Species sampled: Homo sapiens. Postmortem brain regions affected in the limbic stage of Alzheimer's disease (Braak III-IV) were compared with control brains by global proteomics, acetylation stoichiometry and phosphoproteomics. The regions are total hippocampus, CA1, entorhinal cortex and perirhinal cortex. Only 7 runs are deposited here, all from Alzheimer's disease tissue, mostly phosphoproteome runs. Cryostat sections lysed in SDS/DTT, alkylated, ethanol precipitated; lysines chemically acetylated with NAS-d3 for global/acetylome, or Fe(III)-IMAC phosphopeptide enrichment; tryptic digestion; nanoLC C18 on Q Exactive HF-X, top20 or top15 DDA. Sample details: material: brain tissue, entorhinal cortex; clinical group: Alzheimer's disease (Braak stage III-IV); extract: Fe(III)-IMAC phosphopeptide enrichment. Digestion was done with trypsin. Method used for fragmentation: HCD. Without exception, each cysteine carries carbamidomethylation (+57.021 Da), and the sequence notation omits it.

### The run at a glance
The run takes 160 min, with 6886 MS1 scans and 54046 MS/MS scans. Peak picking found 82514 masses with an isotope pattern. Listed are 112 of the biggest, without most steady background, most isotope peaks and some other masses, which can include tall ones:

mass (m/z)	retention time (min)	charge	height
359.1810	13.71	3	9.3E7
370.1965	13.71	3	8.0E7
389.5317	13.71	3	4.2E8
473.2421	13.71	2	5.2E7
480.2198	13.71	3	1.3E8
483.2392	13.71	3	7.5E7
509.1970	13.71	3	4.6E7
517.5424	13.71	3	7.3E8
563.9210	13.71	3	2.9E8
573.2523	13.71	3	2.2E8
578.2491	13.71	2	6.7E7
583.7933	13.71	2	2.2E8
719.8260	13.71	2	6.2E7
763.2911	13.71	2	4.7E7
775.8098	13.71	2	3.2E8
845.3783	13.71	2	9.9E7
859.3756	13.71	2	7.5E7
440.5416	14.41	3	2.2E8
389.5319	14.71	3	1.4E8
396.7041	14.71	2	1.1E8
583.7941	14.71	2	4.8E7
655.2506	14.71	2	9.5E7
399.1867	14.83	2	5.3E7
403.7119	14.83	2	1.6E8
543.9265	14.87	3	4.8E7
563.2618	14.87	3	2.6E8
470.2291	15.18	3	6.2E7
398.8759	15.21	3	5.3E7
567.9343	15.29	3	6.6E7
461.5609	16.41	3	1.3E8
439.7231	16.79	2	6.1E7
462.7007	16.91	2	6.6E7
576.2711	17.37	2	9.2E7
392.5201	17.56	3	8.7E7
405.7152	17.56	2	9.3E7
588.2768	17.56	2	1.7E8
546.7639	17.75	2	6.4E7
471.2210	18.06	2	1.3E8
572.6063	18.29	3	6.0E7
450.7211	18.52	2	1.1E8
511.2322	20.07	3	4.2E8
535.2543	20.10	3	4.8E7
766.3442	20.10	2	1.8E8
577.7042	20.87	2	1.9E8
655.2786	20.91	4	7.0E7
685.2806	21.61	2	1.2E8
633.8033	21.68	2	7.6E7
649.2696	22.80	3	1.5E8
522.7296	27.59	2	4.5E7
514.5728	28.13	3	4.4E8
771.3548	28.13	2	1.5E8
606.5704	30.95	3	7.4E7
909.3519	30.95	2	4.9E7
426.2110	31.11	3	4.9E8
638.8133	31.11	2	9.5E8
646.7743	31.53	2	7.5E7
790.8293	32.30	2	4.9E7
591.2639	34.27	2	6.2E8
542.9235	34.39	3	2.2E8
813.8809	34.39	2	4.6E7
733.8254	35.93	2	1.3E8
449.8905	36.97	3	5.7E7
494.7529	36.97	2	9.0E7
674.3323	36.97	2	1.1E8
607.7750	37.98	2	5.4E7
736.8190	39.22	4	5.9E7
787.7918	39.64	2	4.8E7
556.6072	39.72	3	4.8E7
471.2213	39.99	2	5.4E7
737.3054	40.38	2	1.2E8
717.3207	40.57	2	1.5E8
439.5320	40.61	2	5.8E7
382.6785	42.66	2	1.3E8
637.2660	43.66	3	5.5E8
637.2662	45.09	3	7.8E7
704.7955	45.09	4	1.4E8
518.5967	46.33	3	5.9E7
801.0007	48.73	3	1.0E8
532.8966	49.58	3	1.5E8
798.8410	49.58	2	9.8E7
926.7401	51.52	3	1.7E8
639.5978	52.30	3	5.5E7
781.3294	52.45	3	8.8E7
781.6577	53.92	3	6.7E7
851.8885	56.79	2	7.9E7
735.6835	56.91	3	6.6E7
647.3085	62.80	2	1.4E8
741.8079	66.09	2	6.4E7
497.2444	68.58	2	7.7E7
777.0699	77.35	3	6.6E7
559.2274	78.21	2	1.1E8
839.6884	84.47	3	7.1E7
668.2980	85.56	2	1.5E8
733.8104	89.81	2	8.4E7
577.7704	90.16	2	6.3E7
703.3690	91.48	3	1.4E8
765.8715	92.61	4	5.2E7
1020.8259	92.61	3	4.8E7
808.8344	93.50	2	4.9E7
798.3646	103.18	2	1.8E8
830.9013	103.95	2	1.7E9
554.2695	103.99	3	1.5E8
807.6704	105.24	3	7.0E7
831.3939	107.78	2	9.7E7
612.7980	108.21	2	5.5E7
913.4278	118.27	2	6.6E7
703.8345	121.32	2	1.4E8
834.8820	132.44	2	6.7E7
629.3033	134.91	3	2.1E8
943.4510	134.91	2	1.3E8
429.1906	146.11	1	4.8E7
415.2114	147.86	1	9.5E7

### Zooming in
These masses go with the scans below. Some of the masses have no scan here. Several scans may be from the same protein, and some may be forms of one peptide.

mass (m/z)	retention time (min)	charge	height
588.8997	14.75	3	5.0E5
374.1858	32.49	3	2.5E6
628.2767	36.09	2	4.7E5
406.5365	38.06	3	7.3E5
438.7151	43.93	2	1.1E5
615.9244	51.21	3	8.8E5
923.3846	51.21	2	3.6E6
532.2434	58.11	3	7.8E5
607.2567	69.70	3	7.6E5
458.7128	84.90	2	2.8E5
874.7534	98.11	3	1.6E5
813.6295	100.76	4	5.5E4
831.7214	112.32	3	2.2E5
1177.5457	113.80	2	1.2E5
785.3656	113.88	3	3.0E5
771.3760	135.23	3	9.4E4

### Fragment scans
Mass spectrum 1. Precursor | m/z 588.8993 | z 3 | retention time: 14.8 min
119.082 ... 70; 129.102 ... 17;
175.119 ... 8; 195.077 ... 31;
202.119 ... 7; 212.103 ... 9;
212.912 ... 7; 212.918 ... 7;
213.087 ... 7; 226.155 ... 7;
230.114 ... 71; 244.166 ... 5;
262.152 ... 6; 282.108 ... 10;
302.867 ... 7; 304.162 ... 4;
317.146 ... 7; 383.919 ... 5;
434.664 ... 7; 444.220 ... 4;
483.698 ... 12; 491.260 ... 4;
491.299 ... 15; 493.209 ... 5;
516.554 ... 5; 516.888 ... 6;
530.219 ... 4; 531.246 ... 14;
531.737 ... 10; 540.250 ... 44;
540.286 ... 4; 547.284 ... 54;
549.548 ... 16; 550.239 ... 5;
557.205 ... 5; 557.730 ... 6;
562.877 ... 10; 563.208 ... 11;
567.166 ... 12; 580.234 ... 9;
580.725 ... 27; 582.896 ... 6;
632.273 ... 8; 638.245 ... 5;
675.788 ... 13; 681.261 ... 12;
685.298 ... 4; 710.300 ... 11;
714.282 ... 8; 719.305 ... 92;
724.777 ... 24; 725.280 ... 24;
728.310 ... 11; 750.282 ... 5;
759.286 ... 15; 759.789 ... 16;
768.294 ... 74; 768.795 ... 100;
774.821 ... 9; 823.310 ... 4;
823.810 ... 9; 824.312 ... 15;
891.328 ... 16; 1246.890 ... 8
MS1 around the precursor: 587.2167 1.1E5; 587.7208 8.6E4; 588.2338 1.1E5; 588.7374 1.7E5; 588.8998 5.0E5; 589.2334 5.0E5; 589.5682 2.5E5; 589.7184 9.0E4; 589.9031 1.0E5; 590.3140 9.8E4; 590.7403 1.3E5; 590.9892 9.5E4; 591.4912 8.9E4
Proposed peptide: TQSSSCERDS[Phospho]PSTSR (prob. 99%)
From: Peripheral plasma membrane protein CASK (CASK, O14936)
Interpreted peaks:
119.082 ... 70 = unassigned; 129.102 ... 17 = unassigned;
175.119 ... 8 = y1; 195.077 ... 31 = unassigned;
202.119 ... 7 = a2; 212.103 ... 9 = b2-H2O;
212.912 ... 7 = unassigned; 212.918 ... 7 = unassigned;
213.087 ... 7 = b2-NH3; 226.155 ... 7 = unassigned;
230.114 ... 71 = b2; 244.166 ... 5 = unassigned;
262.152 ... 6 = y2; 282.108 ... 10 = unassigned;
302.867 ... 7 = unassigned; 304.162 ... 4 = unassigned;
317.146 ... 7 = b3; 383.919 ... 5 = unassigned;
434.664 ... 7 = unassigned; 444.220 ... 4 = y8-H3PO4++;
483.698 ... 12 = unassigned; 491.260 ... 4 = unassigned;
491.299 ... 15 = unassigned; 493.209 ... 5 = y8++;
516.554 ... 5 = unassigned; 516.888 ... 6 = unassigned;
530.219 ... 4 = unassigned; 531.246 ... 14 = unassigned;
531.737 ... 10 = unassigned; 540.250 ... 44 = unassigned;
540.286 ... 4 = unassigned; 547.284 ... 54 = y5;
549.548 ... 16 = unassigned; 550.239 ... 5 = unassigned;
557.205 ... 5 = unassigned; 557.730 ... 6 = y9++;
562.877 ... 10 = unassigned; 563.208 ... 11 = unassigned;
567.166 ... 12 = unassigned; 580.234 ... 9 = unassigned;
580.725 ... 27 = unassigned; 582.896 ... 6 = precursor-H2O+++;
632.273 ... 8 = y11-H3PO4++; 638.245 ... 5 = unassigned;
675.788 ... 13 = y12-H3PO4++; 681.261 ... 12 = y11++;
685.298 ... 4 = unassigned; 710.300 ... 11 = unassigned;
714.282 ... 8 = y6; 719.305 ... 92 = y13-H3PO4++;
724.777 ... 24 = y12++; 725.280 ... 24 = y12++ iso1;
728.310 ... 11 = unassigned; 750.282 ... 5 = unassigned;
759.286 ... 15 = y13-H2O++; 759.789 ... 16 = y13-H2O++ iso1;
768.294 ... 74 = y13++; 768.795 ... 100 = y13++ iso1;
774.821 ... 9 = unassigned; 823.310 ... 4 = y14-H2O++;
823.810 ... 9 = y14-NH3++; 824.312 ... 15 = y14-NH3++ iso1;
891.328 ... 16 = unassigned; 1246.890 ... 8 = unassigned

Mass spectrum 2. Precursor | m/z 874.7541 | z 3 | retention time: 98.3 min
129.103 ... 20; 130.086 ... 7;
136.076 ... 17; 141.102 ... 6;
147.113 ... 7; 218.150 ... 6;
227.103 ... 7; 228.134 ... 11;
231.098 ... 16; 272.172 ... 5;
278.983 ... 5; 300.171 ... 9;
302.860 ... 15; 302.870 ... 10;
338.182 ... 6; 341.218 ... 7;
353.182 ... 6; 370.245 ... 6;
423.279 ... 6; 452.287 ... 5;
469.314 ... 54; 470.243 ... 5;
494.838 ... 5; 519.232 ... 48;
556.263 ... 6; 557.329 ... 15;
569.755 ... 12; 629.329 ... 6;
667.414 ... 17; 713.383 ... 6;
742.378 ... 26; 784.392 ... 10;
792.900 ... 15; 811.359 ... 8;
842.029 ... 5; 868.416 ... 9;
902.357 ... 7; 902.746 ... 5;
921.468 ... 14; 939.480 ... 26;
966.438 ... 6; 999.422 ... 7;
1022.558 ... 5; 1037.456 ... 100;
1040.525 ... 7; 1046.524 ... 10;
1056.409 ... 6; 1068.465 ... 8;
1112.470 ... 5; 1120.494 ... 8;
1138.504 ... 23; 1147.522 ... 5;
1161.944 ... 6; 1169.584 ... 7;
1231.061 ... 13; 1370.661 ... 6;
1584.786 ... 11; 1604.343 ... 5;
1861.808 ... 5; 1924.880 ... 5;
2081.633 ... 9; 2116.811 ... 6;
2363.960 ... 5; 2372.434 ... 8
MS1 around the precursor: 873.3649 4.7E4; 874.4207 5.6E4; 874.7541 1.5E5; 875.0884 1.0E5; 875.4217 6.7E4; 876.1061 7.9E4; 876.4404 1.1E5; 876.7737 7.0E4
Proposed peptide: KLQVPTPEEM[Oxidation]SNLTPESS[Phospho]PELAK isolated at M+1 (prob. 75%); KLQVPTPEEM[Oxidation]SNLTPES[Phospho]SPELAK isolated at M+1 (prob. 25%)
Too few site-determining ions to place the modification firmly.
From: Serine/threonine-protein kinase BRSK2 (BRSK2, Q8IWQ3)
Interpreted peaks, assuming the first:
129.103 ... 20 = y1-H2O; 130.086 ... 7 = y1-NH3;
136.076 ... 17 = unassigned; 141.102 ... 6 = unassigned;
147.113 ... 7 = y1; 218.150 ... 6 = y2;
227.103 ... 7 = PE internal; 228.134 ... 11 = QV internal;
231.098 ... 16 = unassigned; 272.172 ... 5 = unassigned;
278.983 ... 5 = unassigned; 300.171 ... 9 = unassigned;
302.860 ... 15 = unassigned; 302.870 ... 10 = unassigned;
338.182 ... 6 = unassigned; 341.218 ... 7 = LQV internal;
353.182 ... 6 = unassigned; 370.245 ... 6 = b3;
423.279 ... 6 = unassigned; 452.287 ... 5 = b4-NH3;
469.314 ... 54 = b4; 470.243 ... 5 = y9-H3PO4++;
494.838 ... 5 = unassigned; 519.232 ... 48 = y9++;
556.263 ... 6 = unassigned; 557.329 ... 15 = y5;
569.755 ... 12 = y10++; 629.329 ... 6 = unassigned;
667.414 ... 17 = b6; 713.383 ... 6 = y7-H3PO4;
742.378 ... 26 = b13++; 784.392 ... 10 = b14-NH3++;
792.900 ... 15 = b14++; 811.359 ... 8 = y7;
842.029 ... 5 = unassigned; 868.416 ... 9 = precursor-H2O+++;
902.357 ... 7 = unassigned; 902.746 ... 5 = unassigned;
921.468 ... 14 = unassigned; 939.480 ... 26 = y9-H3PO4;
966.438 ... 6 = unassigned; 999.422 ... 7 = unassigned;
1022.558 ... 5 = b9; 1037.456 ... 100 = y9;
1040.525 ... 7 = y10-H3PO4; 1046.524 ... 10 = unassigned;
1056.409 ... 6 = unassigned; 1068.465 ... 8 = y19-NH3++;
1112.470 ... 5 = unassigned; 1120.494 ... 8 = y10-H2O;
1138.504 ... 23 = y10; 1147.522 ... 5 = unassigned;
1161.944 ... 6 = unassigned; 1169.584 ... 7 = b10;
1231.061 ... 13 = unassigned; 1370.661 ... 6 = b12;
1584.786 ... 11 = b14; 1604.343 ... 5 = unassigned;
1861.808 ... 5 = unassigned; 1924.880 ... 5 = unassigned;
2081.633 ... 9 = unassigned; 2116.811 ... 6 = unassigned;
2363.960 ... 5 = unassigned; 2372.434 ... 8 = unassigned

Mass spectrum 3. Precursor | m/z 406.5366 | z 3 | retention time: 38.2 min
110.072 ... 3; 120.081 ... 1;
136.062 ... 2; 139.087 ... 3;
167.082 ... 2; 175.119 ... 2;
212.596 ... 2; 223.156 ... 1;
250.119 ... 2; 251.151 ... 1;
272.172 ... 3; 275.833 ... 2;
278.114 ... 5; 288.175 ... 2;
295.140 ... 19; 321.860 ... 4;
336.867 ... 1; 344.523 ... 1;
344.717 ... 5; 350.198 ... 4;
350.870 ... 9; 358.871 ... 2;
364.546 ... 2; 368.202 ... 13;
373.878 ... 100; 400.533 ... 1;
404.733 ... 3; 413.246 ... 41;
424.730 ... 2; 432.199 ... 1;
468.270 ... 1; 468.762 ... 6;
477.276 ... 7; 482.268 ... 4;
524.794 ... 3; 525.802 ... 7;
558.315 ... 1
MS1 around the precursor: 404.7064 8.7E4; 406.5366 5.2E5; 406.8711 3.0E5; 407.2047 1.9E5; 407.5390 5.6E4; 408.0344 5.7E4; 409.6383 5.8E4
Proposed peptide: S[Phospho]PQHLFRPR (prob. 99%)
From: Adenylate cyclase type 2 (ADCY2, Q08462)
Interpreted peaks:
110.072 ... 3 = Imm-H; 120.081 ... 1 = Imm-F;
136.062 ... 2 = unassigned; 139.087 ... 3 = unassigned;
167.082 ... 2 = b2-H3PO4; 175.119 ... 2 = y1;
212.596 ... 2 = unassigned; 223.156 ... 1 = HL-CO internal;
250.119 ... 2 = unassigned; 251.151 ... 1 = HL internal;
272.172 ... 3 = y2; 275.833 ... 2 = y6+++;
278.114 ... 5 = unassigned; 288.175 ... 2 = y4++;
295.140 ... 19 = b3-H3PO4; 321.860 ... 4 = unassigned;
336.867 ... 1 = unassigned; 344.523 ... 1 = unassigned;
344.717 ... 5 = y5++; 350.198 ... 4 = unassigned;
350.870 ... 9 = y8+++; 358.871 ... 2 = unassigned;
364.546 ... 2 = unassigned; 368.202 ... 13 = unassigned;
373.878 ... 100 = precursor-H3PO4+++; 400.533 ... 1 = precursor-H2O+++;
404.733 ... 3 = y6-NH3++; 413.246 ... 41 = y6++;
424.730 ... 2 = b7-H3PO4++; 432.199 ... 1 = b4-H3PO4;
468.270 ... 1 = unassigned; 468.762 ... 6 = y7-NH3++;
477.276 ... 7 = y7++; 482.268 ... 4 = unassigned;
524.794 ... 3 = unassigned; 525.802 ... 7 = y8++;
558.315 ... 1 = y4-NH3

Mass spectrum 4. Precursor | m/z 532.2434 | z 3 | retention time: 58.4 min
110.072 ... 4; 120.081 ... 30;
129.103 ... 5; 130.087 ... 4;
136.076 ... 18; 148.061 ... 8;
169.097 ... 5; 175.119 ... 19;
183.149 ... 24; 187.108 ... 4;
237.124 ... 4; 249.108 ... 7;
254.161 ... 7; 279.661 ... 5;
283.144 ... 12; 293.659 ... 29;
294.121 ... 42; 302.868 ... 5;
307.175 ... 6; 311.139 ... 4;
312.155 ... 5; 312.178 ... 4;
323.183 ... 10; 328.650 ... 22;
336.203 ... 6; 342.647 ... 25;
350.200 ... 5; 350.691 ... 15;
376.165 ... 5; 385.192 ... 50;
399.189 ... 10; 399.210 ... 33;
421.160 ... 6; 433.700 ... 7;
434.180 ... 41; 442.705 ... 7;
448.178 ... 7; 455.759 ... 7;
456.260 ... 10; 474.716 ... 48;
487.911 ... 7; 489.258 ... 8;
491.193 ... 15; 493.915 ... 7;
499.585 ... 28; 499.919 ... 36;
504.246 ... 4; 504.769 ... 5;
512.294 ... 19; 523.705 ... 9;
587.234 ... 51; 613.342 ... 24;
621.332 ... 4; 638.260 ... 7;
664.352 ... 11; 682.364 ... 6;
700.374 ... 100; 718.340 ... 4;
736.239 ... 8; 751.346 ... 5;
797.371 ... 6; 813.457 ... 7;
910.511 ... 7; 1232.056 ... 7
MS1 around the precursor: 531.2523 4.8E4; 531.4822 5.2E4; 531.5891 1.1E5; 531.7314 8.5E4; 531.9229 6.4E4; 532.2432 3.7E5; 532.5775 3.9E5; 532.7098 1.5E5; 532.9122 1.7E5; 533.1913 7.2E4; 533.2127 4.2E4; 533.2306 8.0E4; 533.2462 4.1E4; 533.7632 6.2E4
Proposed peptide: DEREGPINAES[Phospho]LGK (prob. 60%)
From: SUN domain-containing ossification factor (SUCO, Q9UBS9), if the peptide is right
Interpreted peaks:
110.072 ... 4 = unassigned; 120.081 ... 30 = unassigned;
129.103 ... 5 = unassigned; 130.087 ... 4 = y1-NH3;
136.076 ... 18 = unassigned; 148.061 ... 8 = unassigned;
169.097 ... 5 = unassigned; 175.119 ... 19 = unassigned;
183.149 ... 24 = unassigned; 187.108 ... 4 = y2-NH3;
237.124 ... 4 = unassigned; 249.108 ... 7 = unassigned;
254.161 ... 7 = unassigned; 279.661 ... 5 = unassigned;
283.144 ... 12 = unassigned; 293.659 ... 29 = y6-H3PO4++;
294.121 ... 42 = b5++; 302.868 ... 5 = unassigned;
307.175 ... 6 = unassigned; 311.139 ... 4 = unassigned;
312.155 ... 5 = unassigned; 312.178 ... 4 = unassigned;
323.183 ... 10 = unassigned; 328.650 ... 22 = unassigned;
336.203 ... 6 = unassigned; 342.647 ... 25 = b6++;
350.200 ... 5 = unassigned; 350.691 ... 15 = unassigned;
376.165 ... 5 = unassigned; 385.192 ... 50 = unassigned;
399.189 ... 10 = b7++; 399.210 ... 33 = unassigned;
421.160 ... 6 = unassigned; 433.700 ... 7 = unassigned;
434.180 ... 41 = unassigned; 442.705 ... 7 = unassigned;
448.178 ... 7 = unassigned; 455.759 ... 7 = unassigned;
456.260 ... 10 = unassigned; 474.716 ... 48 = unassigned;
487.911 ... 7 = unassigned; 489.258 ... 8 = unassigned;
491.193 ... 15 = unassigned; 493.915 ... 7 = unassigned;
499.585 ... 28 = unassigned; 499.919 ... 36 = unassigned;
504.246 ... 4 = unassigned; 504.769 ... 5 = unassigned;
512.294 ... 19 = unassigned; 523.705 ... 9 = unassigned;
587.234 ... 51 = b5; 613.342 ... 24 = unassigned;
621.332 ... 4 = unassigned; 638.260 ... 7 = unassigned;
664.352 ... 11 = unassigned; 682.364 ... 6 = unassigned;
700.374 ... 100 = unassigned; 718.340 ... 4 = unassigned;
736.239 ... 8 = unassigned; 751.346 ... 5 = unassigned;
797.371 ... 6 = b7; 813.457 ... 7 = unassigned;
910.511 ... 7 = unassigned; 1232.056 ... 7 = unassigned

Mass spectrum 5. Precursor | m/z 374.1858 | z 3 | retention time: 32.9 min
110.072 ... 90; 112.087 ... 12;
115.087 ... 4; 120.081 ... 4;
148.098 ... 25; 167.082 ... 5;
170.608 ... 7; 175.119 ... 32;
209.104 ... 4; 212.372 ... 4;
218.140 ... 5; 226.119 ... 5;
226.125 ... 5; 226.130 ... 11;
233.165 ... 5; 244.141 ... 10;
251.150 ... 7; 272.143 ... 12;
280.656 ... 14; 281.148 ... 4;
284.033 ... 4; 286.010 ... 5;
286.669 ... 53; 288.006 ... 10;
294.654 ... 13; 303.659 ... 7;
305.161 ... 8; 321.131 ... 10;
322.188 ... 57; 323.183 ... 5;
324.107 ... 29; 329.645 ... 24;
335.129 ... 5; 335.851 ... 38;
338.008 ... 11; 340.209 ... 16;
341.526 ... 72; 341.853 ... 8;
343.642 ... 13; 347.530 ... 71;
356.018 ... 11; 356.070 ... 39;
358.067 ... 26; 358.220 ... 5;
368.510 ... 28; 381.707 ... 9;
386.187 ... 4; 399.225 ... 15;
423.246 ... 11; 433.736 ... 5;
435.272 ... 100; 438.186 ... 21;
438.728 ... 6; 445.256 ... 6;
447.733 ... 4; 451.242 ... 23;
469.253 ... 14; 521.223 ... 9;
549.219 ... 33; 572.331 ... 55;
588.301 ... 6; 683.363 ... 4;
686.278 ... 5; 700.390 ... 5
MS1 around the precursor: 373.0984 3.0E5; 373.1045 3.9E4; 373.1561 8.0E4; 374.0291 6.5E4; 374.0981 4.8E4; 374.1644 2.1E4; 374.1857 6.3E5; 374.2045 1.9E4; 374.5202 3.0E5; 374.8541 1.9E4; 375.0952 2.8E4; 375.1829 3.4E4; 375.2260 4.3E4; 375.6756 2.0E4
Proposed peptide: RS[Phospho]PQHLFR (prob. 99%)
From: Adenylate cyclase type 2 (ADCY2, Q08462)
Interpreted peaks:
110.072 ... 90 = Imm-H; 112.087 ... 12 = Imm-R-NH3;
115.087 ... 4 = unassigned; 120.081 ... 4 = Imm-F;
148.098 ... 25 = unassigned; 167.082 ... 5 = unassigned;
170.608 ... 7 = unassigned; 175.119 ... 32 = y1;
209.104 ... 4 = unassigned; 212.372 ... 4 = unassigned;
218.140 ... 5 = y3++; 226.119 ... 5 = PQ internal;
226.125 ... 5 = b4-H3PO4++; 226.130 ... 11 = b2-H3PO4;
233.165 ... 5 = unassigned; 244.141 ... 10 = unassigned;
251.150 ... 7 = HL internal; 272.143 ... 12 = unassigned;
280.656 ... 14 = unassigned; 281.148 ... 4 = unassigned;
284.033 ... 4 = unassigned; 286.010 ... 5 = unassigned;
286.669 ... 53 = y4++; 288.006 ... 10 = unassigned;
294.654 ... 13 = b5-H3PO4++; 303.659 ... 7 = unassigned;
305.161 ... 8 = y2-NH3; 321.131 ... 10 = unassigned;
322.188 ... 57 = y2; 323.183 ... 5 = b3-H3PO4;
324.107 ... 29 = b2; 329.645 ... 24 = unassigned;
335.129 ... 5 = b5-NH3++; 335.851 ... 38 = unassigned;
338.008 ... 11 = unassigned; 340.209 ... 16 = unassigned;
341.526 ... 72 = precursor-H3PO4+++; 341.853 ... 8 = unassigned;
343.642 ... 13 = b5++; 347.530 ... 71 = unassigned;
356.018 ... 11 = unassigned; 356.070 ... 39 = unassigned;
358.067 ... 26 = unassigned; 358.220 ... 5 = unassigned;
368.510 ... 28 = precursor-NH3+++; 381.707 ... 9 = unassigned;
386.187 ... 4 = unassigned; 399.225 ... 15 = y6++;
423.246 ... 11 = unassigned; 433.736 ... 5 = y7-H3PO4++;
435.272 ... 100 = y3; 438.186 ... 21 = unassigned;
438.728 ... 6 = unassigned; 445.256 ... 6 = unassigned;
447.733 ... 4 = unassigned; 451.242 ... 23 = b4-H3PO4;
469.253 ... 14 = unassigned; 521.223 ... 9 = a4;
549.219 ... 33 = b4; 572.331 ... 55 = y4;
588.301 ... 6 = b5-H3PO4; 683.363 ... 4 = y5-NH3;
686.278 ... 5 = b5; 700.390 ... 5 = y5

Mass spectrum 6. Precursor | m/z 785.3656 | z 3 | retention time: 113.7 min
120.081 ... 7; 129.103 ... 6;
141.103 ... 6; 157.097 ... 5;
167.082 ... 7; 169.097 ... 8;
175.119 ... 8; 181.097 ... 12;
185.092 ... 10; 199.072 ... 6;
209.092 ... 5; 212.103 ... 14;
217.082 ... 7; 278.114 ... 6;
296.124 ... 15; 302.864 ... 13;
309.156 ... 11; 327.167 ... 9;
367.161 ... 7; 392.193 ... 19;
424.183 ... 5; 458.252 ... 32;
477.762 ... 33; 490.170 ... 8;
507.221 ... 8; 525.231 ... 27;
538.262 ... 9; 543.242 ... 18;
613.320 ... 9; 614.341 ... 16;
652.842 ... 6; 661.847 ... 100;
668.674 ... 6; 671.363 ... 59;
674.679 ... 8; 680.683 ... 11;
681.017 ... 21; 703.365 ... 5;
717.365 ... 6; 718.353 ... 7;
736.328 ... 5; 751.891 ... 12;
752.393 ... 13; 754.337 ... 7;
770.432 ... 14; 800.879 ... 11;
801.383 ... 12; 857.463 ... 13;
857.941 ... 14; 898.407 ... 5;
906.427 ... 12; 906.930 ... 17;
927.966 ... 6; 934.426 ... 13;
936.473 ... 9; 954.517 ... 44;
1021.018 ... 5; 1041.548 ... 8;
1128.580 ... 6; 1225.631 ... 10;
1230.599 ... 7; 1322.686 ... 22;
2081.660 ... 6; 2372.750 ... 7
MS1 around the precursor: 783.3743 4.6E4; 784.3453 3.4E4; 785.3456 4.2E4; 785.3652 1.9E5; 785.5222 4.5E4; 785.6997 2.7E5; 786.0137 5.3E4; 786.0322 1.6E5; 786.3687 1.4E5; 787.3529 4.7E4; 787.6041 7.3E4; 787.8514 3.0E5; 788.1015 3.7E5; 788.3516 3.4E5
Proposed peptide: ESPAGTPNPT[Phospho]PPSSPSVGGVPWR (prob. 99%)
From: Serine/threonine-protein kinase BRSK2 (BRSK2, Q8IWQ3)
Interpreted peaks:
120.081 ... 7 = unassigned; 129.103 ... 6 = VG-CO internal;
141.103 ... 6 = PA-CO internal; 157.097 ... 5 = VG internal;
167.082 ... 7 = SP-H2O internal; 169.097 ... 8 = PA internal;
175.119 ... 8 = y1; 181.097 ... 12 = unassigned;
185.092 ... 10 = SP internal; 199.072 ... 6 = b2-H2O;
209.092 ... 5 = unassigned; 212.103 ... 14 = PN internal;
217.082 ... 7 = b2; 278.114 ... 6 = unassigned;
296.124 ... 15 = b3-H2O; 302.864 ... 13 = unassigned;
309.156 ... 11 = PNP internal; 327.167 ... 9 = PAGT internal;
367.161 ... 7 = b4-H2O; 392.193 ... 19 = unassigned;
424.183 ... 5 = b5-H2O; 458.252 ... 32 = y3;
477.762 ... 33 = y9++; 490.170 ... 8 = PNPT[Phospho] internal;
507.221 ... 8 = unassigned; 525.231 ... 27 = b6-H2O;
538.262 ... 9 = PAGTPN internal; 543.242 ... 18 = b6;
613.320 ... 9 = y12++; 614.341 ... 16 = y5;
652.842 ... 6 = y13-H2O++; 661.847 ... 100 = y13++;
668.674 ... 6 = unassigned; 671.363 ... 59 = y6;
674.679 ... 8 = unassigned; 680.683 ... 11 = unassigned;
681.017 ... 21 = unassigned; 703.365 ... 5 = y14-H3PO4++;
717.365 ... 6 = unassigned; 718.353 ... 7 = unassigned;
736.328 ... 5 = b8-H2O; 751.891 ... 12 = y15-H3PO4++;
752.393 ... 13 = y15-H3PO4++ iso1; 754.337 ... 7 = b8;
770.432 ... 14 = y7; 800.879 ... 11 = y15++;
801.383 ... 12 = y15++ iso1; 857.463 ... 13 = y8;
857.941 ... 14 = unassigned; 898.407 ... 5 = unassigned;
906.427 ... 12 = y17++; 906.930 ... 17 = y17++ iso1;
927.966 ... 6 = unassigned; 934.426 ... 13 = b10-H3PO4;
936.473 ... 9 = y19-H3PO4++; 954.517 ... 44 = y9;
1021.018 ... 5 = unassigned; 1041.548 ... 8 = y10;
1128.580 ... 6 = y11; 1225.631 ... 10 = y12;
1230.599 ... 7 = unassigned; 1322.686 ... 22 = y13;
2081.660 ... 6 = unassigned; 2372.750 ... 7 = unassigned

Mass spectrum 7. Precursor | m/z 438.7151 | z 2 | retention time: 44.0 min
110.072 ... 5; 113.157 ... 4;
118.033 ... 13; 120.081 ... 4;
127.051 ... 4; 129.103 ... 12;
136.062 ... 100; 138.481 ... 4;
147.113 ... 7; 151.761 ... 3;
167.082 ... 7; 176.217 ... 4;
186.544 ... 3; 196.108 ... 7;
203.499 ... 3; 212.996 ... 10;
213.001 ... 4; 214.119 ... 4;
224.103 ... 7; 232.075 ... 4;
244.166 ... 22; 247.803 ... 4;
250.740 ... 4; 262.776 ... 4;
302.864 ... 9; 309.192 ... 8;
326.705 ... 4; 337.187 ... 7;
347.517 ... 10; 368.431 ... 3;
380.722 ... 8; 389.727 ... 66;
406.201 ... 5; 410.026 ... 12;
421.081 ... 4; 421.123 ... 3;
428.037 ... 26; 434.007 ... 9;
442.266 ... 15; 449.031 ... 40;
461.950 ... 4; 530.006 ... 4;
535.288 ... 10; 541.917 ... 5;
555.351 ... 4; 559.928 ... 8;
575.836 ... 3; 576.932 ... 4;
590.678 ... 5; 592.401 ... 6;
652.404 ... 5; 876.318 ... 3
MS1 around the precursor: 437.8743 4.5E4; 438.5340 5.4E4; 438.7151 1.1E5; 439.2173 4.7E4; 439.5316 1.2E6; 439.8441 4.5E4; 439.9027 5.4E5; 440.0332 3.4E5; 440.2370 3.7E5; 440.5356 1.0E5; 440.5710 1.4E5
Proposed peptide: GS[Phospho]PLPTPK (prob. 99%)
From: Serine/threonine-protein kinase BRSK2 (BRSK2, Q8IWQ3)
Interpreted peaks:
110.072 ... 5 = unassigned; 113.157 ... 4 = unassigned;
118.033 ... 13 = unassigned; 120.081 ... 4 = unassigned;
127.051 ... 4 = b2-H3PO4; 129.103 ... 12 = y1-H2O;
136.062 ... 100 = unassigned; 138.481 ... 4 = unassigned;
147.113 ... 7 = y1; 151.761 ... 3 = unassigned;
167.082 ... 7 = unassigned; 176.217 ... 4 = unassigned;
186.544 ... 3 = unassigned; 196.108 ... 7 = unassigned;
203.499 ... 3 = unassigned; 212.996 ... 10 = unassigned;
213.001 ... 4 = unassigned; 214.119 ... 4 = unassigned;
224.103 ... 7 = b3-H3PO4; 232.075 ... 4 = unassigned;
244.166 ... 22 = y2; 247.803 ... 4 = unassigned;
250.740 ... 4 = unassigned; 262.776 ... 4 = unassigned;
302.864 ... 9 = unassigned; 309.192 ... 8 = unassigned;
326.705 ... 4 = y6++; 337.187 ... 7 = b4-H3PO4;
347.517 ... 10 = unassigned; 368.431 ... 3 = unassigned;
380.722 ... 8 = unassigned; 389.727 ... 66 = precursor-H3PO4++;
406.201 ... 5 = unassigned; 410.026 ... 12 = unassigned;
421.081 ... 4 = unassigned; 421.123 ... 3 = unassigned;
428.037 ... 26 = unassigned; 434.007 ... 9 = unassigned;
442.266 ... 15 = y4; 449.031 ... 40 = unassigned;
461.950 ... 4 = unassigned; 530.006 ... 4 = unassigned;
535.288 ... 10 = b6-H3PO4; 541.917 ... 5 = unassigned;
555.351 ... 4 = y5; 559.928 ... 8 = unassigned;
575.836 ... 3 = unassigned; 576.932 ... 4 = unassigned;
590.678 ... 5 = unassigned; 592.401 ... 6 = unassigned;
652.404 ... 5 = y6; 876.318 ... 3 = unassigned

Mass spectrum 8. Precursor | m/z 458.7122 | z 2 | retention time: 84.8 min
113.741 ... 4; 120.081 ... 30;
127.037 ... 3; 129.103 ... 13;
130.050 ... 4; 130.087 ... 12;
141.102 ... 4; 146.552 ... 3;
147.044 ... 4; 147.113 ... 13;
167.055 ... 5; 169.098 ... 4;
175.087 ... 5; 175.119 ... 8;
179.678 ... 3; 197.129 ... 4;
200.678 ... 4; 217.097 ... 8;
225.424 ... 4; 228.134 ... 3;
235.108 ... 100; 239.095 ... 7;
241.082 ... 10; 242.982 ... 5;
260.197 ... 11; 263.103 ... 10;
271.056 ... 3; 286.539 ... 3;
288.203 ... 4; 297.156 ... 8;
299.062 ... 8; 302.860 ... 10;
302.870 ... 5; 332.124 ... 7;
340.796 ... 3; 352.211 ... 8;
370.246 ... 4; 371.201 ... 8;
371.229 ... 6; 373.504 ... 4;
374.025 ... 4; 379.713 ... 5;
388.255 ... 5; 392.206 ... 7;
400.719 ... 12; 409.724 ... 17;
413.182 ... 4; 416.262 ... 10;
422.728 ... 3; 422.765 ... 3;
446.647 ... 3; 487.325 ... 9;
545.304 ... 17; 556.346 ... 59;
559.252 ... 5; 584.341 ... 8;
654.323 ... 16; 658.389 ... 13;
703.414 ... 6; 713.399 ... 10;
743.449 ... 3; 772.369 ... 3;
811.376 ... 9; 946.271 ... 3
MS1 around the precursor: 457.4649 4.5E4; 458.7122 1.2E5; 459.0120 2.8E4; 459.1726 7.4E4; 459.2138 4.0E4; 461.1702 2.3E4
Proposed peptide: DFS[Phospho]VQIK (prob. 99%)
From: Vigilin (HDLBP, Q00341)
Interpreted peaks:
113.741 ... 4 = unassigned; 120.081 ... 30 = Imm-F;
127.037 ... 3 = unassigned; 129.103 ... 13 = y1-H2O;
130.050 ... 4 = unassigned; 130.087 ... 12 = y1-NH3;
141.102 ... 4 = unassigned; 146.552 ... 3 = unassigned;
147.044 ... 4 = unassigned; 147.113 ... 13 = y1;
167.055 ... 5 = unassigned; 169.098 ... 4 = unassigned;
175.087 ... 5 = unassigned; 175.119 ... 8 = unassigned;
179.678 ... 3 = unassigned; 197.129 ... 4 = unassigned;
200.678 ... 4 = unassigned; 217.097 ... 8 = unassigned;
225.424 ... 4 = unassigned; 228.134 ... 3 = VQ internal;
235.108 ... 100 = a2; 239.095 ... 7 = unassigned;
241.082 ... 10 = unassigned; 242.982 ... 5 = unassigned;
260.197 ... 11 = y2; 263.103 ... 10 = b2;
271.056 ... 3 = unassigned; 286.539 ... 3 = unassigned;
288.203 ... 4 = unassigned; 297.156 ... 8 = unassigned;
299.062 ... 8 = unassigned; 302.860 ... 10 = unassigned;
302.870 ... 5 = unassigned; 332.124 ... 7 = b3-H3PO4;
340.796 ... 3 = unassigned; 352.211 ... 8 = y6-H3PO4++;
370.246 ... 4 = y3-H2O; 371.201 ... 8 = unassigned;
371.229 ... 6 = y3-NH3; 373.504 ... 4 = unassigned;
374.025 ... 4 = unassigned; 379.713 ... 5 = unassigned;
388.255 ... 5 = y3; 392.206 ... 7 = unassigned;
400.719 ... 12 = unassigned; 409.724 ... 17 = precursor-H3PO4++;
413.182 ... 4 = unassigned; 416.262 ... 10 = unassigned;
422.728 ... 3 = unassigned; 422.765 ... 3 = unassigned;
446.647 ... 3 = unassigned; 487.325 ... 9 = y4;
545.304 ... 17 = unassigned; 556.346 ... 59 = y5-H3PO4;
559.252 ... 5 = b5-H3PO4; 584.341 ... 8 = unassigned;
654.323 ... 16 = y5; 658.389 ... 13 = unassigned;
703.414 ... 6 = y6-H3PO4; 713.399 ... 10 = unassigned;
743.449 ... 3 = unassigned; 772.369 ... 3 = unassigned;
811.376 ... 9 = unassigned; 946.271 ... 3 = unassigned

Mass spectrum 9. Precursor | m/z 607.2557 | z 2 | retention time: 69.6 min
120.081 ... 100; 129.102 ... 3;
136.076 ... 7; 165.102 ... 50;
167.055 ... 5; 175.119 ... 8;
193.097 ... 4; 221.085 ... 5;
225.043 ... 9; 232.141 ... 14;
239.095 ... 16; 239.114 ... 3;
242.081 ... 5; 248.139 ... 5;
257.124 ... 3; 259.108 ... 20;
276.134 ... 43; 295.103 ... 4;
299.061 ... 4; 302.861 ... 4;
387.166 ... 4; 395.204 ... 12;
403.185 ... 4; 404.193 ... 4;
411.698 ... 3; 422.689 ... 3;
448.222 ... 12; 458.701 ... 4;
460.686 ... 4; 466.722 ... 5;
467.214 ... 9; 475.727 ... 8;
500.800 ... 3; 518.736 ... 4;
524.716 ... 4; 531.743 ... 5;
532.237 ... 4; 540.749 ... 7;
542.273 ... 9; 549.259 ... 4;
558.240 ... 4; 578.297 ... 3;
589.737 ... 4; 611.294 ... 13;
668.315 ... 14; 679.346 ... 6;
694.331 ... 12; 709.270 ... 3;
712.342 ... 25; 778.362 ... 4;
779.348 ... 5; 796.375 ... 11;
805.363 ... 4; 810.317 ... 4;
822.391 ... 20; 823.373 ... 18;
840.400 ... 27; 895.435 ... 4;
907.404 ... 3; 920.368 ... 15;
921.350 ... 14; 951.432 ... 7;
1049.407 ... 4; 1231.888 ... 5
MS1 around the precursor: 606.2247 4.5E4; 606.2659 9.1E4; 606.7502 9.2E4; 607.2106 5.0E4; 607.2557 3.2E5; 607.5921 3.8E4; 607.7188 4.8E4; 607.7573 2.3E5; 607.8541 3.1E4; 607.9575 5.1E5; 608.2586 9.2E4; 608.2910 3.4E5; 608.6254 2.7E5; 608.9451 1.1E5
Proposed peptide: FQQTS[Phospho]FYGR (prob. 99%)
From: Sideroflexin-5 (SFXN5, Q8TD22)
Interpreted peaks:
120.081 ... 100 = Imm-F; 129.102 ... 3 = unassigned;
136.076 ... 7 = Imm-Y; 165.102 ... 50 = unassigned;
167.055 ... 5 = unassigned; 175.119 ... 8 = y1;
193.097 ... 4 = unassigned; 221.085 ... 5 = unassigned;
225.043 ... 9 = unassigned; 232.141 ... 14 = y2;
239.095 ... 16 = unassigned; 239.114 ... 3 = unassigned;
242.081 ... 5 = unassigned; 248.139 ... 5 = a2;
257.124 ... 3 = QQ internal; 259.108 ... 20 = b2-NH3;
276.134 ... 43 = b2; 295.103 ... 4 = unassigned;
299.061 ... 4 = unassigned; 302.861 ... 4 = unassigned;
387.166 ... 4 = b3-NH3; 395.204 ... 12 = y3;
403.185 ... 4 = unassigned; 404.193 ... 4 = b3;
411.698 ... 3 = unassigned; 422.689 ... 3 = unassigned;
448.222 ... 12 = unassigned; 458.701 ... 4 = unassigned;
460.686 ... 4 = y7-H2O++; 466.722 ... 5 = unassigned;
467.214 ... 9 = unassigned; 475.727 ... 8 = unassigned;
500.800 ... 3 = unassigned; 518.736 ... 4 = unassigned;
524.716 ... 4 = y8-H2O++; 531.743 ... 5 = unassigned;
532.237 ... 4 = unassigned; 540.749 ... 7 = unassigned;
542.273 ... 9 = y4; 549.259 ... 4 = unassigned;
558.240 ... 4 = unassigned; 578.297 ... 3 = unassigned;
589.737 ... 4 = unassigned; 611.294 ... 13 = y5-H3PO4;
668.315 ... 14 = unassigned; 679.346 ... 6 = unassigned;
694.331 ... 12 = unassigned; 709.270 ... 3 = y5;
712.342 ... 25 = y6-H3PO4; 778.362 ... 4 = unassigned;
779.348 ... 5 = unassigned; 796.375 ... 11 = unassigned;
805.363 ... 4 = unassigned; 810.317 ... 4 = y6;
822.391 ... 20 = unassigned; 823.373 ... 18 = unassigned;
840.400 ... 27 = y7-H3PO4; 895.435 ... 4 = unassigned;
907.404 ... 3 = unassigned; 920.368 ... 15 = y7-H2O;
921.350 ... 14 = y7-NH3; 951.432 ... 7 = unassigned;
1049.407 ... 4 = y8-NH3; 1231.888 ... 5 = unassigned

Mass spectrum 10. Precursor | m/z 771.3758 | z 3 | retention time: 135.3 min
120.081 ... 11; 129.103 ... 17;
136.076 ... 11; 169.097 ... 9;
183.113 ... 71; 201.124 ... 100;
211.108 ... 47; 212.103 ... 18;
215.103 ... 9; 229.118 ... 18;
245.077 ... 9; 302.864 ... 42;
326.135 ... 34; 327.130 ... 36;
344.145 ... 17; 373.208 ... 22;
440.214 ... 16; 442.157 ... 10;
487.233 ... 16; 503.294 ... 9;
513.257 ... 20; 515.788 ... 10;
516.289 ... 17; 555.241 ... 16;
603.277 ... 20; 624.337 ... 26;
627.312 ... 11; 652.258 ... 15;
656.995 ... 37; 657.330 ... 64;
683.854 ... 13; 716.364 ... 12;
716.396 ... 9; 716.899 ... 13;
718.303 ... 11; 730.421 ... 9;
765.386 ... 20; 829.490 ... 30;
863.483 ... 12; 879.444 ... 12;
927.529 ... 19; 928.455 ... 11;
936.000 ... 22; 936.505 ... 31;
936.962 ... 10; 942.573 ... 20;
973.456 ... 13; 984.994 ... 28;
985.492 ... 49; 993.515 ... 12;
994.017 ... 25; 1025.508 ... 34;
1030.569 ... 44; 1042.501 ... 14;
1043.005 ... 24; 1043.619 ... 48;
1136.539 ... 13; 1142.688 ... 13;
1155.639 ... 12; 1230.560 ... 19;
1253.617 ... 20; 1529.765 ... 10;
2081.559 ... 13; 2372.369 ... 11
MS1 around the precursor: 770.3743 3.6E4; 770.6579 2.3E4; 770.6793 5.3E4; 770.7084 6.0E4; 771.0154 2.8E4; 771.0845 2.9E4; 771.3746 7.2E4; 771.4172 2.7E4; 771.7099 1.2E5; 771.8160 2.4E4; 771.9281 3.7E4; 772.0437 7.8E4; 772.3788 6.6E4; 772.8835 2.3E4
Proposed peptide: EVDPNDLYIVEPLKFS[Phospho]PEK (prob. 99%)
From: SUN domain-containing ossification factor (SUCO, Q9UBS9)
Interpreted peaks:
120.081 ... 11 = Imm-F; 129.103 ... 17 = y1-H2O;
136.076 ... 11 = Imm-Y; 169.097 ... 9 = unassigned;
183.113 ... 71 = unassigned; 201.124 ... 100 = a2;
211.108 ... 47 = b2-H2O; 212.103 ... 18 = PN internal;
215.103 ... 9 = VD internal; 229.118 ... 18 = b2;
245.077 ... 9 = unassigned; 302.864 ... 42 = unassigned;
326.135 ... 34 = b3-H2O; 327.130 ... 36 = DPN internal;
344.145 ... 17 = b3; 373.208 ... 22 = y3;
440.214 ... 16 = PNDL internal; 442.157 ... 10 = DPND internal;
487.233 ... 16 = unassigned; 503.294 ... 9 = unassigned;
513.257 ... 20 = y8++; 515.788 ... 10 = unassigned;
516.289 ... 17 = unassigned; 555.241 ... 16 = b5;
603.277 ... 20 = PNDLY internal; 624.337 ... 26 = unassigned;
627.312 ... 11 = y10++; 652.258 ... 15 = b6-H2O;
656.995 ... 37 = y16+++; 657.330 ... 64 = y16+++ iso1;
683.854 ... 13 = y11++; 716.364 ... 12 = PNDLYI internal;
716.396 ... 9 = y12-H3PO4++; 716.899 ... 13 = y12-H3PO4++ iso1;
718.303 ... 11 = unassigned; 730.421 ... 9 = unassigned;
765.386 ... 20 = y12++; 829.490 ... 30 = unassigned;
863.483 ... 12 = unassigned; 879.444 ... 12 = y14++;
927.529 ... 19 = y8-H3PO4; 928.455 ... 11 = y7;
936.000 ... 22 = y16-H3PO4++; 936.505 ... 31 = y16-H3PO4++ iso1;
936.962 ... 10 = unassigned; 942.573 ... 20 = unassigned;
973.456 ... 13 = unassigned; 984.994 ... 28 = y16++;
985.492 ... 49 = y16++ iso1; 993.515 ... 12 = y17-H3PO4++;
994.017 ... 25 = y17-H3PO4++ iso1; 1025.508 ... 34 = y8;
1030.569 ... 44 = unassigned; 1042.501 ... 14 = y17++;
1043.005 ... 24 = y17++ iso1; 1043.619 ... 48 = unassigned;
1136.539 ... 13 = y9-H2O; 1142.688 ... 13 = unassigned;
1155.639 ... 12 = y10-H3PO4; 1230.560 ... 19 = unassigned;
1253.617 ... 20 = y10; 1529.765 ... 10 = y12;
2081.559 ... 13 = unassigned; 2372.369 ... 11 = unassigned

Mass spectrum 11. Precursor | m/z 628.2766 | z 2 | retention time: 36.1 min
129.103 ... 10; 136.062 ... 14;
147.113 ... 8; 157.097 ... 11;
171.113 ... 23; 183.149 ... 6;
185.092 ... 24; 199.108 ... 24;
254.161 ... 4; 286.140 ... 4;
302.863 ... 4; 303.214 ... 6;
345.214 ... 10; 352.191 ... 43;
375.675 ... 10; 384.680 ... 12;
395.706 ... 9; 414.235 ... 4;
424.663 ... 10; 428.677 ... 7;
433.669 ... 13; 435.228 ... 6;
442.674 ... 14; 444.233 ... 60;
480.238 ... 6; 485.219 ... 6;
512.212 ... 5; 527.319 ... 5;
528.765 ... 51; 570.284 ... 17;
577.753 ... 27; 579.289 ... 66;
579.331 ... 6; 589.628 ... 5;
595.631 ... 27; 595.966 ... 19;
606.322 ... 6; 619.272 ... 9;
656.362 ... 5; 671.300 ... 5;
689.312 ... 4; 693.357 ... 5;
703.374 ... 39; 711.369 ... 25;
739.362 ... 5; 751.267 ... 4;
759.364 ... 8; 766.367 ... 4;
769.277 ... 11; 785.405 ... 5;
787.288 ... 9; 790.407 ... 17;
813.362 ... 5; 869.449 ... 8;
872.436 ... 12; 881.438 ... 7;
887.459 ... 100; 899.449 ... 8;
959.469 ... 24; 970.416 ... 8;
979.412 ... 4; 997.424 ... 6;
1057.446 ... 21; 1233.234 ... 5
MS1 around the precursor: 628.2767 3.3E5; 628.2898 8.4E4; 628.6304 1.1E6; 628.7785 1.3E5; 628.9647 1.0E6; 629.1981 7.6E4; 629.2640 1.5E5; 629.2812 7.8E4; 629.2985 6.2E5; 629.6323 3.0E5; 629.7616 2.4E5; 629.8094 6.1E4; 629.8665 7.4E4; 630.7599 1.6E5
Proposed peptide: TPSSEEIS[Phospho]PTK (prob. 98%)
From: RalA-binding protein 1 (RALBP1, Q15311)
Interpreted peaks:
129.103 ... 10 = y1-H2O; 136.062 ... 14 = unassigned;
147.113 ... 8 = y1; 157.097 ... 11 = unassigned;
171.113 ... 23 = a2; 183.149 ... 6 = unassigned;
185.092 ... 24 = unassigned; 199.108 ... 24 = b2;
254.161 ... 4 = unassigned; 286.140 ... 4 = b3;
302.863 ... 4 = unassigned; 303.214 ... 6 = unassigned;
345.214 ... 10 = y3; 352.191 ... 43 = unassigned;
375.675 ... 10 = unassigned; 384.680 ... 12 = unassigned;
395.706 ... 9 = unassigned; 414.235 ... 4 = y4-H3PO4;
424.663 ... 10 = unassigned; 428.677 ... 7 = unassigned;
433.669 ... 13 = unassigned; 435.228 ... 6 = unassigned;
442.674 ... 14 = unassigned; 444.233 ... 60 = unassigned;
480.238 ... 6 = y9-H3PO4++; 485.219 ... 6 = unassigned;
512.212 ... 5 = y4; 527.319 ... 5 = y5-H3PO4;
528.765 ... 51 = y10-H3PO4++; 570.284 ... 17 = unassigned;
577.753 ... 27 = y10++; 579.289 ... 66 = precursor-H3PO4++;
579.331 ... 6 = unassigned; 589.628 ... 5 = unassigned;
595.631 ... 27 = unassigned; 595.966 ... 19 = unassigned;
606.322 ... 6 = unassigned; 619.272 ... 9 = precursor-H2O++;
656.362 ... 5 = y6-H3PO4; 671.300 ... 5 = unassigned;
689.312 ... 4 = unassigned; 693.357 ... 5 = unassigned;
703.374 ... 39 = unassigned; 711.369 ... 25 = unassigned;
739.362 ... 5 = unassigned; 751.267 ... 4 = unassigned;
759.364 ... 8 = unassigned; 766.367 ... 4 = unassigned;
769.277 ... 11 = unassigned; 785.405 ... 5 = y7-H3PO4;
787.288 ... 9 = unassigned; 790.407 ... 17 = unassigned;
813.362 ... 5 = b8-H3PO4; 869.449 ... 8 = unassigned;
872.436 ... 12 = y8-H3PO4; 881.438 ... 7 = unassigned;
887.459 ... 100 = unassigned; 899.449 ... 8 = unassigned;
959.469 ... 24 = y9-H3PO4; 970.416 ... 8 = y8;
979.412 ... 4 = unassigned; 997.424 ... 6 = unassigned;
1057.446 ... 21 = y9; 1233.234 ... 5 = unassigned

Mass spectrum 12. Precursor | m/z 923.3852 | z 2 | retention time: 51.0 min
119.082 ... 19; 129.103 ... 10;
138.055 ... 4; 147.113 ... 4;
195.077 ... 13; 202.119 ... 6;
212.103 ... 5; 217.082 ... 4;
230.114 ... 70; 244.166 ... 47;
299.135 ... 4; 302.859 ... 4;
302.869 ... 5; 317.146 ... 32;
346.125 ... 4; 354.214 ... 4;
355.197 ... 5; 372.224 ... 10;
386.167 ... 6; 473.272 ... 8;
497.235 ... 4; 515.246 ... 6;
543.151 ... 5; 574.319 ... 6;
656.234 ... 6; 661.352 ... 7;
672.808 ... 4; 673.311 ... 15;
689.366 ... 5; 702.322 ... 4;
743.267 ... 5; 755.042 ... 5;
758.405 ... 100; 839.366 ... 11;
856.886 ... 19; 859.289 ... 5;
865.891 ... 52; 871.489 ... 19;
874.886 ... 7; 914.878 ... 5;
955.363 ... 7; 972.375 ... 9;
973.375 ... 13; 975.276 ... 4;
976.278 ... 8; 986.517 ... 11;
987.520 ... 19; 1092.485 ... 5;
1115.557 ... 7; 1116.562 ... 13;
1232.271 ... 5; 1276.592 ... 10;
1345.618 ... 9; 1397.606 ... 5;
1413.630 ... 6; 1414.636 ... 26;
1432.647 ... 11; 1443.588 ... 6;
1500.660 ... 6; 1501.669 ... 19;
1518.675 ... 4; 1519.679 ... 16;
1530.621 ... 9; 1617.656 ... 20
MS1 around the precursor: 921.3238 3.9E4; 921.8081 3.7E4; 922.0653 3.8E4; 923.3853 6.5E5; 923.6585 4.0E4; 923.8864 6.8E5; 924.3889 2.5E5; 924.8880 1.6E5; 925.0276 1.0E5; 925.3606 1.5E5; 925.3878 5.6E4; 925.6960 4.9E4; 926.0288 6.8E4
Proposed peptide: TQSSS[Phospho]CEDLPSTTQPK (prob. 85%); TQSS[Phospho]SCEDLPSTTQPK (prob. 10%)
Too few site-determining ions to place the modification firmly.
From: a variant or close relative of Peripheral plasma membrane protein CASK (CASK, O14936)
Interpreted peaks, assuming the first:
119.082 ... 19 = unassigned; 129.103 ... 10 = y1-H2O;
138.055 ... 4 = unassigned; 147.113 ... 4 = y1;
195.077 ... 13 = unassigned; 202.119 ... 6 = a2;
212.103 ... 5 = b2-H2O; 217.082 ... 4 = unassigned;
230.114 ... 70 = b2; 244.166 ... 47 = y2;
299.135 ... 4 = b3-H2O; 302.859 ... 4 = unassigned;
302.869 ... 5 = unassigned; 317.146 ... 32 = b3;
346.125 ... 4 = unassigned; 354.214 ... 4 = y3-H2O;
355.197 ... 5 = y3-NH3; 372.224 ... 10 = y3;
386.167 ... 6 = b4-H2O; 473.272 ... 8 = y4;
497.235 ... 4 = unassigned; 515.246 ... 6 = PSTTQ internal;
543.151 ... 5 = unassigned; 574.319 ... 6 = y5;
656.234 ... 6 = unassigned; 661.352 ... 7 = y6;
672.808 ... 4 = y12-H3PO4++; 673.311 ... 15 = unassigned;
689.366 ... 5 = unassigned; 702.322 ... 4 = unassigned;
743.267 ... 5 = unassigned; 755.042 ... 5 = unassigned;
758.405 ... 100 = y7; 839.366 ... 11 = unassigned;
856.886 ... 19 = unassigned; 859.289 ... 5 = unassigned;
865.891 ... 52 = unassigned; 871.489 ... 19 = y8;
874.886 ... 7 = unassigned; 914.878 ... 5 = precursor-NH3++;
955.363 ... 7 = unassigned; 972.375 ... 9 = unassigned;
973.375 ... 13 = unassigned; 975.276 ... 4 = b8;
976.278 ... 8 = unassigned; 986.517 ... 11 = y9;
987.520 ... 19 = unassigned; 1092.485 ... 5 = unassigned;
1115.557 ... 7 = y10; 1116.562 ... 13 = unassigned;
1232.271 ... 5 = unassigned; 1276.592 ... 10 = unassigned;
1345.618 ... 9 = unassigned; 1397.606 ... 5 = unassigned;
1413.630 ... 6 = unassigned; 1414.636 ... 26 = unassigned;
1432.647 ... 11 = unassigned; 1443.588 ... 6 = unassigned;
1500.660 ... 6 = unassigned; 1501.669 ... 19 = unassigned;
1518.675 ... 4 = y14-H3PO4; 1519.679 ... 16 = unassigned;
1530.621 ... 9 = unassigned; 1617.656 ... 20 = unassigned

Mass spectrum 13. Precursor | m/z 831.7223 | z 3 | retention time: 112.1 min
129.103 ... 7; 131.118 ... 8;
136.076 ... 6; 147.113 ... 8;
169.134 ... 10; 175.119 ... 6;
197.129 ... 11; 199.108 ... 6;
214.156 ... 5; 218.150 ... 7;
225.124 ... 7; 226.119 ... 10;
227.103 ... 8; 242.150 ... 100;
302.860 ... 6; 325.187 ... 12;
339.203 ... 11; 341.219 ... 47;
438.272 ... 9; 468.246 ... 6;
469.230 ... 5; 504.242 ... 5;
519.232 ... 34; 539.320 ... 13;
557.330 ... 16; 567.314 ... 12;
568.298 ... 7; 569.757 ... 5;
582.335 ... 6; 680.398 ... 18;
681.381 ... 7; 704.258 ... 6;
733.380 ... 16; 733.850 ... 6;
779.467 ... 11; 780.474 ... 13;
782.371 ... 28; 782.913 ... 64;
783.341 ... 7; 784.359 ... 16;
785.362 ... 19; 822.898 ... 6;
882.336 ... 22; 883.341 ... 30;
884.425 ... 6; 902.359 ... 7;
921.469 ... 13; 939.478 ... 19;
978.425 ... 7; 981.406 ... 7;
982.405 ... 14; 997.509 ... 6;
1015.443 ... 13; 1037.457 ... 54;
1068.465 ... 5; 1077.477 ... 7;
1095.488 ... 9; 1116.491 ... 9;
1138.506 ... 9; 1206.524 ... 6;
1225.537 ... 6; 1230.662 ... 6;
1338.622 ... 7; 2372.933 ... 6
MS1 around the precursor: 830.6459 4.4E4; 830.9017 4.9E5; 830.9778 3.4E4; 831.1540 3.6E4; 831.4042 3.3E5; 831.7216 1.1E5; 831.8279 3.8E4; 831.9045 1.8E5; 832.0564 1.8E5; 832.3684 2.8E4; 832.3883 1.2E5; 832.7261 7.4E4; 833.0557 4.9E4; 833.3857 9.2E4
Proposed peptide: LQVPTPEEM[Oxidation]SNLTPESS[Phospho]PELAK (prob. 65%); LQVPTPEEM[Oxidation]SNLTPES[Phospho]SPELAK (prob. 25%)
Too few site-determining ions to place the modification firmly.
From: Serine/threonine-protein kinase BRSK2 (BRSK2, Q8IWQ3)
Interpreted peaks, assuming the first:
129.103 ... 7 = y1-H2O; 131.118 ... 8 = unassigned;
136.076 ... 6 = unassigned; 147.113 ... 8 = y1;
169.134 ... 10 = VP-CO internal; 175.119 ... 6 = unassigned;
197.129 ... 11 = VP internal; 199.108 ... 6 = PT internal;
214.156 ... 5 = a2; 218.150 ... 7 = y2;
225.124 ... 7 = b2-NH3; 226.119 ... 10 = unassigned;
227.103 ... 8 = PE internal; 242.150 ... 100 = b2;
302.860 ... 6 = unassigned; 325.187 ... 12 = QVP internal;
339.203 ... 11 = unassigned; 341.219 ... 47 = b3;
438.272 ... 9 = b4; 468.246 ... 6 = unassigned;
469.230 ... 5 = unassigned; 504.242 ... 5 = unassigned;
519.232 ... 34 = y9++; 539.320 ... 13 = b5;
557.330 ... 16 = y5; 567.314 ... 12 = unassigned;
568.298 ... 7 = unassigned; 569.757 ... 5 = y10++;
582.335 ... 6 = unassigned; 680.398 ... 18 = unassigned;
681.381 ... 7 = unassigned; 704.258 ... 6 = PEEM[Oxidation]SN internal;
733.380 ... 16 = unassigned; 733.850 ... 6 = unassigned;
779.467 ... 11 = unassigned; 780.474 ... 13 = unassigned;
782.371 ... 28 = unassigned; 782.913 ... 64 = unassigned;
783.341 ... 7 = unassigned; 784.359 ... 16 = unassigned;
785.362 ... 19 = unassigned; 822.898 ... 6 = unassigned;
882.336 ... 22 = unassigned; 883.341 ... 30 = unassigned;
884.425 ... 6 = unassigned; 902.359 ... 7 = unassigned;
921.469 ... 13 = unassigned; 939.478 ... 19 = y9-H3PO4;
978.425 ... 7 = unassigned; 981.406 ... 7 = unassigned;
982.405 ... 14 = unassigned; 997.509 ... 6 = unassigned;
1015.443 ... 13 = unassigned; 1037.457 ... 54 = y9;
1068.465 ... 5 = y19-NH3++; 1077.477 ... 7 = unassigned;
1095.488 ... 9 = unassigned; 1116.491 ... 9 = unassigned;
1138.506 ... 9 = y10; 1206.524 ... 6 = unassigned;
1225.537 ... 6 = b11-NH3; 1230.662 ... 6 = unassigned;
1338.622 ... 7 = b12-NH3; 2372.933 ... 6 = unassigned

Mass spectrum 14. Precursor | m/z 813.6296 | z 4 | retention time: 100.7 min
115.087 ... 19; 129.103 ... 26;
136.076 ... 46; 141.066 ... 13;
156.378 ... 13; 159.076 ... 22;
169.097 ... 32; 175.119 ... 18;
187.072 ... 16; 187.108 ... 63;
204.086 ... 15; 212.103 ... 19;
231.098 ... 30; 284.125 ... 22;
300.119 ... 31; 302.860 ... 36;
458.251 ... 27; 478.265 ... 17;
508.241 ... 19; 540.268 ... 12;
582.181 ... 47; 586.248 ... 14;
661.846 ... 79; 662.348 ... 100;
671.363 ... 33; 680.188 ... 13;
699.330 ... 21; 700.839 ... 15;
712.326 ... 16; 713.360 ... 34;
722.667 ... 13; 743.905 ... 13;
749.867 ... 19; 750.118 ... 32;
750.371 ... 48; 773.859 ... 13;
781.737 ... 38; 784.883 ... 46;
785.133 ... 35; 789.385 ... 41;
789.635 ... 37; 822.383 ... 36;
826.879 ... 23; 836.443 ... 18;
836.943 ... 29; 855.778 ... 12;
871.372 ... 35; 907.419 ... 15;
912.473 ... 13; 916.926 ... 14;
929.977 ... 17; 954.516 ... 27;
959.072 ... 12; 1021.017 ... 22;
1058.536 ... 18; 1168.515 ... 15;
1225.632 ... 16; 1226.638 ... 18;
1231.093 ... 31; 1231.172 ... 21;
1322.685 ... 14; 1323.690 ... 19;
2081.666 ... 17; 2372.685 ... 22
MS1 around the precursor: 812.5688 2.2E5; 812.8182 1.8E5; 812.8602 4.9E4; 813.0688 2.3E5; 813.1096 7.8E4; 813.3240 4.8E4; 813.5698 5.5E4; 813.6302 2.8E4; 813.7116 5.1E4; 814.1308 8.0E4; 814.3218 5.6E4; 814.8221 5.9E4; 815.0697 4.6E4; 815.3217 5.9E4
Proposed peptide: GTPVHT[Phospho]PKES[Phospho]PAGTPNPTPPSSPSVGGVPWR (prob. 25%); GTPVHTPKES[Phospho]PAGT[Phospho]PNPTPPSSPSVGGVPWR (prob. 10%); GTPVHT[Phospho]PKESPAGT[Phospho]PNPTPPSSPSVGGVPWR (prob. 10%); GTPVHTPKES[Phospho]PAGTPNPT[Phospho]PPSSPSVGGVPWR (prob. 5%)
Too few site-determining ions to place the modification firmly.
From: Serine/threonine-protein kinase BRSK2 (BRSK2, Q8IWQ3), if the peptide is right
Interpreted peaks, assuming the first:
115.087 ... 19 = unassigned; 129.103 ... 26 = unassigned;
136.076 ... 46 = unassigned; 141.066 ... 13 = b2-H2O;
156.378 ... 13 = unassigned; 159.076 ... 22 = b2;
169.097 ... 32 = unassigned; 175.119 ... 18 = y1;
187.072 ... 16 = unassigned; 187.108 ... 63 = unassigned;
204.086 ... 15 = unassigned; 212.103 ... 19 = unassigned;
231.098 ... 30 = unassigned; 284.125 ... 22 = unassigned;
300.119 ... 31 = unassigned; 302.860 ... 36 = unassigned;
458.251 ... 27 = y3; 478.265 ... 17 = unassigned;
508.241 ... 19 = unassigned; 540.268 ... 12 = unassigned;
582.181 ... 47 = unassigned; 586.248 ... 14 = unassigned;
661.846 ... 79 = y13++; 662.348 ... 100 = y13++ iso1;
671.363 ... 33 = y6; 680.188 ... 13 = unassigned;
699.330 ... 21 = unassigned; 700.839 ... 15 = unassigned;
712.326 ... 16 = unassigned; 713.360 ... 34 = unassigned;
722.667 ... 13 = unassigned; 743.905 ... 13 = unassigned;
749.867 ... 19 = unassigned; 750.118 ... 32 = unassigned;
750.371 ... 48 = unassigned; 773.859 ... 13 = unassigned;
781.737 ... 38 = unassigned; 784.883 ... 46 = unassigned;
785.133 ... 35 = unassigned; 789.385 ... 41 = unassigned;
789.635 ... 37 = unassigned; 822.383 ... 36 = unassigned;
826.879 ... 23 = unassigned; 836.443 ... 18 = unassigned;
836.943 ... 29 = unassigned; 855.778 ... 12 = unassigned;
871.372 ... 35 = unassigned; 907.419 ... 15 = unassigned;
912.473 ... 13 = unassigned; 916.926 ... 14 = unassigned;
929.977 ... 17 = unassigned; 954.516 ... 27 = y9;
959.072 ... 12 = unassigned; 1021.017 ... 22 = y21-NH3++;
1058.536 ... 18 = unassigned; 1168.515 ... 15 = unassigned;
1225.632 ... 16 = y12; 1226.638 ... 18 = y12 iso1;
1231.093 ... 31 = unassigned; 1231.172 ... 21 = unassigned;
1322.685 ... 14 = y13; 1323.690 ... 19 = y13 iso1;
2081.666 ... 17 = unassigned; 2372.685 ... 22 = unassigned

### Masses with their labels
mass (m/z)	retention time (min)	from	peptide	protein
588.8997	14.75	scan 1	TQSSSCERDS[Phospho]PSTSR	CASK
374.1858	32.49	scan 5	RS[Phospho]PQHLFR	ADCY2
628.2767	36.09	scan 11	TPSSEEIS[Phospho]PTK	RALBP1
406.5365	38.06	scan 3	S[Phospho]PQHLFRPR	ADCY2
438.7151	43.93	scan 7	GS[Phospho]PLPTPK	BRSK2
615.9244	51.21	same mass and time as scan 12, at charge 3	TQSSS[Phospho]CEDLPSTTQPK (site uncertain)	a variant or close relative of CASK
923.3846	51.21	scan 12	TQSSS[Phospho]CEDLPSTTQPK (site uncertain)	a variant or close relative of CASK
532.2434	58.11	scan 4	DEREGPINAES[Phospho]LGK (uncertain)	SUCO, if the peptide is right
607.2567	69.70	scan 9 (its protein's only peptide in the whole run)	FQQTS[Phospho]FYGR	SFXN5 (rests on one peptide)
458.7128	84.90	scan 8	DFS[Phospho]VQIK	HDLBP
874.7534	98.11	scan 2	KLQVPTPEEM[Oxidation]SNLTPESS[Phospho]PELAK isolated at M+1 (site uncertain)	BRSK2
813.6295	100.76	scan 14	GTPVHT[Phospho]PKES[Phospho]PAGTPNPTPPSSPSVGGVPWR (only a guess)	BRSK2, if the peptide is right
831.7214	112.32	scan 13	LQVPTPEEM[Oxidation]SNLTPESS[Phospho]PELAK (site uncertain)	BRSK2
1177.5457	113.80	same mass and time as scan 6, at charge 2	ESPAGTPNPT[Phospho]PPSSPSVGGVPWR	BRSK2
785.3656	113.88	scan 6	ESPAGTPNPT[Phospho]PPSSPSVGGVPWR	BRSK2
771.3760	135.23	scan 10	EVDPNDLYIVEPLKFS[Phospho]PEK	SUCO

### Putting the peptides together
- Scans 1 and 12: 2 peptides of Peripheral plasma membrane protein CASK (CASK, O14936) or of its close relatives.
- Scans 2, 6, 7 and 13: 4 peptides of Serine/threonine-protein kinase BRSK2 (BRSK2, Q8IWQ3). These scans cover residues 438-445, 454-476 and 496-518 of its 736 residues. Scan 14 may belong here too.
- Scans 3 and 5: 2 peptides of Adenylate cyclase type 2 (ADCY2, Q08462). These scans cover residues 471-480 of its 1091 residues.